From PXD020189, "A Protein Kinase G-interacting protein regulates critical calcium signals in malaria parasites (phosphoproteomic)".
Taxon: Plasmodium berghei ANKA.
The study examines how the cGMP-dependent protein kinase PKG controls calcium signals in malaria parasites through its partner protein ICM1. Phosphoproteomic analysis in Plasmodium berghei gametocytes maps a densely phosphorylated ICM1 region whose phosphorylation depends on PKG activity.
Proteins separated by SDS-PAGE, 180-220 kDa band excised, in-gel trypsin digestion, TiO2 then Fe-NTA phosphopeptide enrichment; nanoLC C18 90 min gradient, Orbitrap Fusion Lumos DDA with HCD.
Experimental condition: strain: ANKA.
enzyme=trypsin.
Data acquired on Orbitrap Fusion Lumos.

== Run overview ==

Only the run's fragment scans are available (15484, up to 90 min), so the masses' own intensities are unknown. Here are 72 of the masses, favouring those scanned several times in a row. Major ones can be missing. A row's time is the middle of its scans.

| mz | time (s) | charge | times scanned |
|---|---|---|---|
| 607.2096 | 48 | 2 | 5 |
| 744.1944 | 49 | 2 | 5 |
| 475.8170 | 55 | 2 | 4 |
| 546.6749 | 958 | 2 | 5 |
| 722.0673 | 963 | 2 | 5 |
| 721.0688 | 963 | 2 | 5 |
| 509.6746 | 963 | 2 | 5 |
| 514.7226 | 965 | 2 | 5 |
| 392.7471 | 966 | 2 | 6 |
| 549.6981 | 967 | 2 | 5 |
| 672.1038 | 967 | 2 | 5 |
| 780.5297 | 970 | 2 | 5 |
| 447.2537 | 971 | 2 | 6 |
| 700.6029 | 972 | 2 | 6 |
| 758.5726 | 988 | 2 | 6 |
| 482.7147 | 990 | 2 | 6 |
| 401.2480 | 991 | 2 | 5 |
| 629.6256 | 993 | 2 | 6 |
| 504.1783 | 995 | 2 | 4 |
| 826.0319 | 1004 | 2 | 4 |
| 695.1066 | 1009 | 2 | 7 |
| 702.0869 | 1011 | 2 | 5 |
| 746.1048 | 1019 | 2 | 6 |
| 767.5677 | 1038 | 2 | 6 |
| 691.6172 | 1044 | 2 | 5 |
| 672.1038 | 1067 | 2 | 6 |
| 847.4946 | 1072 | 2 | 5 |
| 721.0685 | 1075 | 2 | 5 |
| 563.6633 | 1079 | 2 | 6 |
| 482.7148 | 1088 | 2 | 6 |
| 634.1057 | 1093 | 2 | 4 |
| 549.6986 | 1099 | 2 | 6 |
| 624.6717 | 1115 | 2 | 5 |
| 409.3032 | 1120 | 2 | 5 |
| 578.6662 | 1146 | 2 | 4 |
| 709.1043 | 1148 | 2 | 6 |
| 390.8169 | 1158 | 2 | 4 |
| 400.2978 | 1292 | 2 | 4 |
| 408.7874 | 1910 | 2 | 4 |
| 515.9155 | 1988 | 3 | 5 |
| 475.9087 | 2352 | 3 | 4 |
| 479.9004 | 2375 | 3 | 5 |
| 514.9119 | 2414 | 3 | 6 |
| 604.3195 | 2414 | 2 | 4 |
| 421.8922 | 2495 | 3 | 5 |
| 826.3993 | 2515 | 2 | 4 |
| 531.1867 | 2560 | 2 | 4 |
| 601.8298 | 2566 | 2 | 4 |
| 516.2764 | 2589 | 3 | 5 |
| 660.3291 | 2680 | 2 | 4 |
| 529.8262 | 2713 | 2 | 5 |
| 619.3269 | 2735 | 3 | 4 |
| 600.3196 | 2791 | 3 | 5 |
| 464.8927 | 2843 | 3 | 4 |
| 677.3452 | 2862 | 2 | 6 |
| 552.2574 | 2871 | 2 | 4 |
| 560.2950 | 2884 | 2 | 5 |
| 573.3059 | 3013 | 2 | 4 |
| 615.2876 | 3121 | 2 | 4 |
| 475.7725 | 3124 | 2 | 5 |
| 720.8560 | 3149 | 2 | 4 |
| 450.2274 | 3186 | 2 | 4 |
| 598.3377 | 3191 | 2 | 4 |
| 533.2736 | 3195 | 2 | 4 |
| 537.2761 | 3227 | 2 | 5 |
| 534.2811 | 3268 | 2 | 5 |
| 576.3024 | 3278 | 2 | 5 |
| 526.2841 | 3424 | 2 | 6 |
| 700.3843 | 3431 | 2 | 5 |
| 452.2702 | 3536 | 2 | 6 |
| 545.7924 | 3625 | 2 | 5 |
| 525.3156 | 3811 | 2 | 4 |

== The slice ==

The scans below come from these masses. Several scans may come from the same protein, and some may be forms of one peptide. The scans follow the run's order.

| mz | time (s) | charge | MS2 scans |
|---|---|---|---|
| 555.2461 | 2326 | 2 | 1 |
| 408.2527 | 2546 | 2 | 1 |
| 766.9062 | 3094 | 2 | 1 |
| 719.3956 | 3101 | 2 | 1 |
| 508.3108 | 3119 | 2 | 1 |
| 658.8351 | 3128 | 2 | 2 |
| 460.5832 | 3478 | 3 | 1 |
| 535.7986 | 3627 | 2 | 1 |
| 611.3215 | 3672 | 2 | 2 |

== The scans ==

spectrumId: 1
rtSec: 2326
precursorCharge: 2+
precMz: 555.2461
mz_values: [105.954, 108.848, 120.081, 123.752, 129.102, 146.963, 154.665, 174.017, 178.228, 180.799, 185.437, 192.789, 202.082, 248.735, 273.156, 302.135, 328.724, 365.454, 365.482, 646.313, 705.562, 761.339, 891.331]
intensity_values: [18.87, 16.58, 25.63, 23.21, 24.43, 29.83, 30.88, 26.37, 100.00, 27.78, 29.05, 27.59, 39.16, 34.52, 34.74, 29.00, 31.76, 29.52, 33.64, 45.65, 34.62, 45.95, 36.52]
Match: SNFDIDENR, highly likely
Source protein: Regulator of nonsense transcripts 1, putative (PBANKA_1203700, A0A509AQ05)
Identified fragments: y5 at 646.313, y6 at 761.339, b2 at 202.082, immonium F at 120.081

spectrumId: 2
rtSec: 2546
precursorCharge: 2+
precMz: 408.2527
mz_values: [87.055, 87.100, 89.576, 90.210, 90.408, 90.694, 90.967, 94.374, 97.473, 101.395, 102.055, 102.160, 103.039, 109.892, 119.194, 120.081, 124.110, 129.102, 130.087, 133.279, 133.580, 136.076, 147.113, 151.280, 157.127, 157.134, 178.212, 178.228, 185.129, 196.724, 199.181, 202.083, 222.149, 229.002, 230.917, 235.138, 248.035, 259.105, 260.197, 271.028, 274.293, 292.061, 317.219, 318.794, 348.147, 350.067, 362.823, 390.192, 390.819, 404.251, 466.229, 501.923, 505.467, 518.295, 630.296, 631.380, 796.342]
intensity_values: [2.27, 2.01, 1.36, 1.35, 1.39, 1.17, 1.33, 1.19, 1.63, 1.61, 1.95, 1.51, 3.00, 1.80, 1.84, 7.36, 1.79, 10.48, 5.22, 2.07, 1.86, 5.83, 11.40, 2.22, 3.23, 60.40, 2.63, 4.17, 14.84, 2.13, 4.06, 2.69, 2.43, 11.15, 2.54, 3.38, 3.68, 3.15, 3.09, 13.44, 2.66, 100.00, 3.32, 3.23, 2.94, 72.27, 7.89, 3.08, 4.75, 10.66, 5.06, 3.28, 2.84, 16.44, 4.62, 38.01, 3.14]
Match: ALLNSGLK, almost certain
Source protein: Regulator of nonsense transcripts 1, putative (PBANKA_1203700, A0A509AQ05)
Identified fragments: y1 at 147.113, y2 at 260.197, y3 at 317.219, y4 at 404.251, y5 at 518.295, y6 at 631.380, b2 at 185.129, y1-18 at 129.102, y1-17 at 130.087, a2 at 157.134, internal NSG at 259.105, immonium N at 87.055

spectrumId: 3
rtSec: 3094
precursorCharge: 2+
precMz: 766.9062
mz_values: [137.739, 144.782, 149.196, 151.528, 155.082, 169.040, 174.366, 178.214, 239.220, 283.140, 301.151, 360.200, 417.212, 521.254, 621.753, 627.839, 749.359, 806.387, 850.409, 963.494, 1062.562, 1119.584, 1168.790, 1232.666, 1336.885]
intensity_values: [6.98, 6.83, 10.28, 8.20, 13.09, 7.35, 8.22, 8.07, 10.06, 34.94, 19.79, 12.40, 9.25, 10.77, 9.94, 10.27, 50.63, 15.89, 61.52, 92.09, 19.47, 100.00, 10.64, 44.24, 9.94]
Match: ATQIGVITPYEGQR, almost certain
Source protein: Regulator of nonsense transcripts 1, putative (PBANKA_1203700, A0A509AQ05)
Identified fragments: y3 at 360.200, y6 at 749.359, y7 at 850.409, y8 at 963.494, y9 at 1062.562, y10 at 1119.584, y11 at 1232.666, b3 at 301.151, b2-18 at 155.082, b3-18 at 283.140

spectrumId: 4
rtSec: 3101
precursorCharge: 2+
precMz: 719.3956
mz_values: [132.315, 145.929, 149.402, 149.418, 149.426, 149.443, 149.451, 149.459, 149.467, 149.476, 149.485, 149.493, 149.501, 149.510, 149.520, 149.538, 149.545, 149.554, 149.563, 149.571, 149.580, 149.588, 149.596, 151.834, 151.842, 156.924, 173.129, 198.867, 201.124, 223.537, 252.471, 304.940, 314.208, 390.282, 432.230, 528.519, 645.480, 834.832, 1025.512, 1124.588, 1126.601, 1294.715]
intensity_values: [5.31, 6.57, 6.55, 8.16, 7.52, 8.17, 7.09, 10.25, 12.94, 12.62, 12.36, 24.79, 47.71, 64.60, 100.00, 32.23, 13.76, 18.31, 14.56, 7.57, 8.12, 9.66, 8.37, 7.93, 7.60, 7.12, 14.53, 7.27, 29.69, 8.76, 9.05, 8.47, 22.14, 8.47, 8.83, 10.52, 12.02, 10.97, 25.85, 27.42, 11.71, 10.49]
Match: SLIVYDIEETKK, about even
Source protein: Chorein N-terminal domain-containing protein (PBANKA_1237100, A0A509ANZ0), if the peptide is right
Identified fragments: y8 at 1025.512, y9 at 1124.588, b2 at 201.124, b3 at 314.208, a2 at 173.129

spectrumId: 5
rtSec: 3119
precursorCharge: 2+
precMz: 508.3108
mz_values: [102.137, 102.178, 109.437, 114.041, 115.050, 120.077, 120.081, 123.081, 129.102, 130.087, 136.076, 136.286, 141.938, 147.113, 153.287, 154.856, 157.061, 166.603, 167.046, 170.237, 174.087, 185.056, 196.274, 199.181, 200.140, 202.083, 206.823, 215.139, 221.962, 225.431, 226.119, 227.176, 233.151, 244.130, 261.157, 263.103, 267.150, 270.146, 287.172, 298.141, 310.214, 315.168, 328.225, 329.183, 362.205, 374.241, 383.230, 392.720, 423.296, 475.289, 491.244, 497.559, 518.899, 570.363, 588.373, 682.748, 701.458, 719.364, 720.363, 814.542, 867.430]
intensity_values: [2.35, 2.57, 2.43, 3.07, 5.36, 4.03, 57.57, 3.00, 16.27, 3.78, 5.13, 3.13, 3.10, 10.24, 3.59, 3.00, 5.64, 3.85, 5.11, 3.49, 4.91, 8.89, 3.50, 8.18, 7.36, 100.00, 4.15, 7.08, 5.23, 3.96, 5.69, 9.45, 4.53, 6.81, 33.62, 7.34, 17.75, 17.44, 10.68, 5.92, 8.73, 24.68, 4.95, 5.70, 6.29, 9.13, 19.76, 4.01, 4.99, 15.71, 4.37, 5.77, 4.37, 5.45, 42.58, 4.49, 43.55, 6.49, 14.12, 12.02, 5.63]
Match: SNIILTINK, almost certain
Source protein: Uncharacterized protein (PBANKA_1121000, A0A509ASJ7)
Identified fragments: y1 at 147.113, y2 at 261.157, y3 at 374.241, y4 at 475.289, y5 at 588.373, y6 at 701.458, y7 at 814.542, b2 at 202.083, b3 at 315.168, y1-18 at 129.102, y1-17 at 130.087, y2-17 at 244.130, y5-18 at 570.363, b2-17 at 185.056, b3-17 at 298.141, a2 at 174.087, a3 at 287.172, internal II-28 at 199.181, internal LT at 215.139, internal II at 227.176, internal ILT-18 at 310.214, internal ILT at 328.225, internal TIN at 329.183

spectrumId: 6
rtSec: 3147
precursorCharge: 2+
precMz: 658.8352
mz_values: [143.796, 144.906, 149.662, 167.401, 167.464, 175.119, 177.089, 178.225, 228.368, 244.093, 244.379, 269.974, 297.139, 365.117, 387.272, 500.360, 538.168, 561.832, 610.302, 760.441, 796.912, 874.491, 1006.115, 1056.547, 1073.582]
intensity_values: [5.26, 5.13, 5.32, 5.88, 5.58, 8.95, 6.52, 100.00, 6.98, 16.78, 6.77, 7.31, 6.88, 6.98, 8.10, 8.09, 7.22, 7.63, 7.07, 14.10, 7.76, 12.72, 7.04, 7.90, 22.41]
Match: NEAQNMEILVR, almost certain
Source protein: Regulator of nonsense transcripts 1, putative (PBANKA_1203700, A0A509AQ05)
Identified fragments: y1 at 175.119, y3 at 387.272, y4 at 500.360, y6 at 760.441, y7 at 874.491, y9 at 1073.582, b2 at 244.093, y9-17 at 1056.547

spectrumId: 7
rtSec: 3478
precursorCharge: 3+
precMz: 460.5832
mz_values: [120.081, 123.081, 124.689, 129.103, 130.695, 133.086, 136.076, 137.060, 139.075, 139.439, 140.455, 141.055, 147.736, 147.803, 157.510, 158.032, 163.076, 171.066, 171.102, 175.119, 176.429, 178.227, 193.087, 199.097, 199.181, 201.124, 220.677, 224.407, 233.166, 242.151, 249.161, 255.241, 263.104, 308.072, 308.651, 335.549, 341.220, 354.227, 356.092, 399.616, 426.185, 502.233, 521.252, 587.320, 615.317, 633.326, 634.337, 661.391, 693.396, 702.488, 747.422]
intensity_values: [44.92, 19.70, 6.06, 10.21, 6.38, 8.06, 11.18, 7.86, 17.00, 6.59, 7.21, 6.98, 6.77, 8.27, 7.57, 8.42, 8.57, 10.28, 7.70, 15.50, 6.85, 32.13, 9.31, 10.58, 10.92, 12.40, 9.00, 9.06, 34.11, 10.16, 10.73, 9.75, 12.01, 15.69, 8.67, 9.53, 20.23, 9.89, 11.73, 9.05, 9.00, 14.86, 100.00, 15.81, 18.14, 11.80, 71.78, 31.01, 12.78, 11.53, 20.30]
Match: EKDFILLSC[Carbamidomethyl]VR, more likely than not / EKDFIILSC[Carbamidomethyl]VR, less likely
Mass alone cannot separate the I and L versions.
Source protein: Regulator of nonsense transcripts 1, putative (PBANKA_1203700, A0A509AQ05)
Identified fragments under the best match: y1 at 175.119, y4 at 521.252, y5 at 634.337, y6 at 747.422, b5 at 633.326, b4-18 at 502.233, b5-18 at 615.317, b5-17^2 at 308.651, immonium F at 120.081

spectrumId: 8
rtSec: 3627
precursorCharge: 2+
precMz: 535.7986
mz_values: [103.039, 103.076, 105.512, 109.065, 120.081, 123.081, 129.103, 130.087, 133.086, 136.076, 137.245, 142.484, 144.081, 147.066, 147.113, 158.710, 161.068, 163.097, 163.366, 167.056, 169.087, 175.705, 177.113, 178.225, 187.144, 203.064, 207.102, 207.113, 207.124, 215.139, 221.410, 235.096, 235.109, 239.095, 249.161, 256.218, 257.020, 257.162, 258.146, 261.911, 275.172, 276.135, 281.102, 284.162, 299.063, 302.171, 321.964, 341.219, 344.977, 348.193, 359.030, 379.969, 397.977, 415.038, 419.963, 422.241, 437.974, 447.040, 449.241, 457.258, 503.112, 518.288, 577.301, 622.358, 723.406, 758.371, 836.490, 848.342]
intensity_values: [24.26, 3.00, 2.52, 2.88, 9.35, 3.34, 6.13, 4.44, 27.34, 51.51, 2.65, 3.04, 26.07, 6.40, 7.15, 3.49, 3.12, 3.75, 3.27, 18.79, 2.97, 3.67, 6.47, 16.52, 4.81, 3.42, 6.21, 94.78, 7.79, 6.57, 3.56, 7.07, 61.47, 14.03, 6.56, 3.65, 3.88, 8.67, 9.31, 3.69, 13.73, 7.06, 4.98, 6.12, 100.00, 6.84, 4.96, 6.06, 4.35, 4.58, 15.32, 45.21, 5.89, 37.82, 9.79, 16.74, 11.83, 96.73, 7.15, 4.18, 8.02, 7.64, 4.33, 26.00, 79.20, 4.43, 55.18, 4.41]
Match: AYITSLFQK, almost certain
Source protein: Regulator of nonsense transcripts 1, putative (PBANKA_1203700, A0A509AQ05)
Identified fragments: y1 at 147.113, y2 at 275.172, y3 at 422.241, y5 at 622.358, y6 at 723.406, y7 at 836.490, b2 at 235.109, b3 at 348.193, b4 at 449.241, y1-18 at 129.103, y1-17 at 130.087, y2-18 at 257.162, y2-17 at 258.146, a2 at 207.113, internal IT-28 at 187.144, internal IT at 215.139, internal FQ at 276.135, internal ITS-18 at 284.162, internal ITS at 302.171, immonium F at 120.081, immonium Y at 136.076

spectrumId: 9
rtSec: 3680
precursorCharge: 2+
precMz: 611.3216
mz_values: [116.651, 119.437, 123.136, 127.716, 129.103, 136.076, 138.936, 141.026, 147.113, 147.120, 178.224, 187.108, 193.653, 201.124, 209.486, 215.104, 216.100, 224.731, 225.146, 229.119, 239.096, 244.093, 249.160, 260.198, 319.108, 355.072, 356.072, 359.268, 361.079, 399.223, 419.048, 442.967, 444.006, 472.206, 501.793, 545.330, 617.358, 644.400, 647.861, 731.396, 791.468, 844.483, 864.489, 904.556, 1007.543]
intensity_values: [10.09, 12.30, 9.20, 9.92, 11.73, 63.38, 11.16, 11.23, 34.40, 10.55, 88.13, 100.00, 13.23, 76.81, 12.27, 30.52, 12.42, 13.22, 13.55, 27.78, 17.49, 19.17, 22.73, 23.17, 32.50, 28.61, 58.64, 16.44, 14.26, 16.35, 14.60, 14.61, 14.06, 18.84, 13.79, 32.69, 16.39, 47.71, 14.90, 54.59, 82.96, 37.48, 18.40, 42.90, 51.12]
Match: DVYINELDLK, almost certain
Source protein: Regulator of nonsense transcripts 1, putative (PBANKA_1203700, A0A509AQ05)
Identified fragments: y1 at 147.113, y2 at 260.198, y5 at 617.358, y6 at 731.396, y7 at 844.483, y8 at 1007.543, b2 at 215.104, y1-18 at 129.103, a2 at 187.108, internal NELD at 472.206, immonium Y at 136.076
Further peaks fit a co-eluting peptide: GNM[Oxidation]LFVGELVK (2+, m/z 611.83): b3 at 319.108, y3 at 359.268, y5 at 545.330, y6 at 644.400, y7 at 791.468, y8 at 904.556

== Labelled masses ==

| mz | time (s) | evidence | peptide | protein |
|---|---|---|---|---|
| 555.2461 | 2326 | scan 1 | SNFDIDENR | Regulator of nonsense transcripts 1, putative (A0A509AQ05) |
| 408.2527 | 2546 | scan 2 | ALLNSGLK | Regulator of nonsense transcripts 1, putative (A0A509AQ05) |
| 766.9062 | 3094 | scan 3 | ATQIGVITPYEGQR | Regulator of nonsense transcripts 1, putative (A0A509AQ05) |
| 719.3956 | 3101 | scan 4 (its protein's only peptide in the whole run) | SLIVYDIEETKK (only a guess) | Chorein N-terminal domain-containing protein (A0A509ANZ0), if the peptide is right (rests on one peptide) |
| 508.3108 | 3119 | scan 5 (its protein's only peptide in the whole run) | SNIILTINK | Uncharacterized protein (A0A509ASJ7) (rests on one peptide) |
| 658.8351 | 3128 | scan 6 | NEAQNMEILVR | Regulator of nonsense transcripts 1, putative (A0A509AQ05) |
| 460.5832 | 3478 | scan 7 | EKDFILLSC[Carbamidomethyl]VR (I or L uncertain) | Regulator of nonsense transcripts 1, putative (A0A509AQ05) |
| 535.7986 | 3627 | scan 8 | AYITSLFQK | Regulator of nonsense transcripts 1, putative (A0A509AQ05) |
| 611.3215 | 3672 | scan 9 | DVYINELDLK | Regulator of nonsense transcripts 1, putative (A0A509AQ05) |

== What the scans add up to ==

- Scans 1, 2, 3, 6, 7, 8 and 9: 7 peptides of Regulator of nonsense transcripts 1, putative (PBANKA_1203700, A0A509AQ05). These scans cover residues 91-99, 419-428, 944-985 and 1007-1017 of its 1275 residues.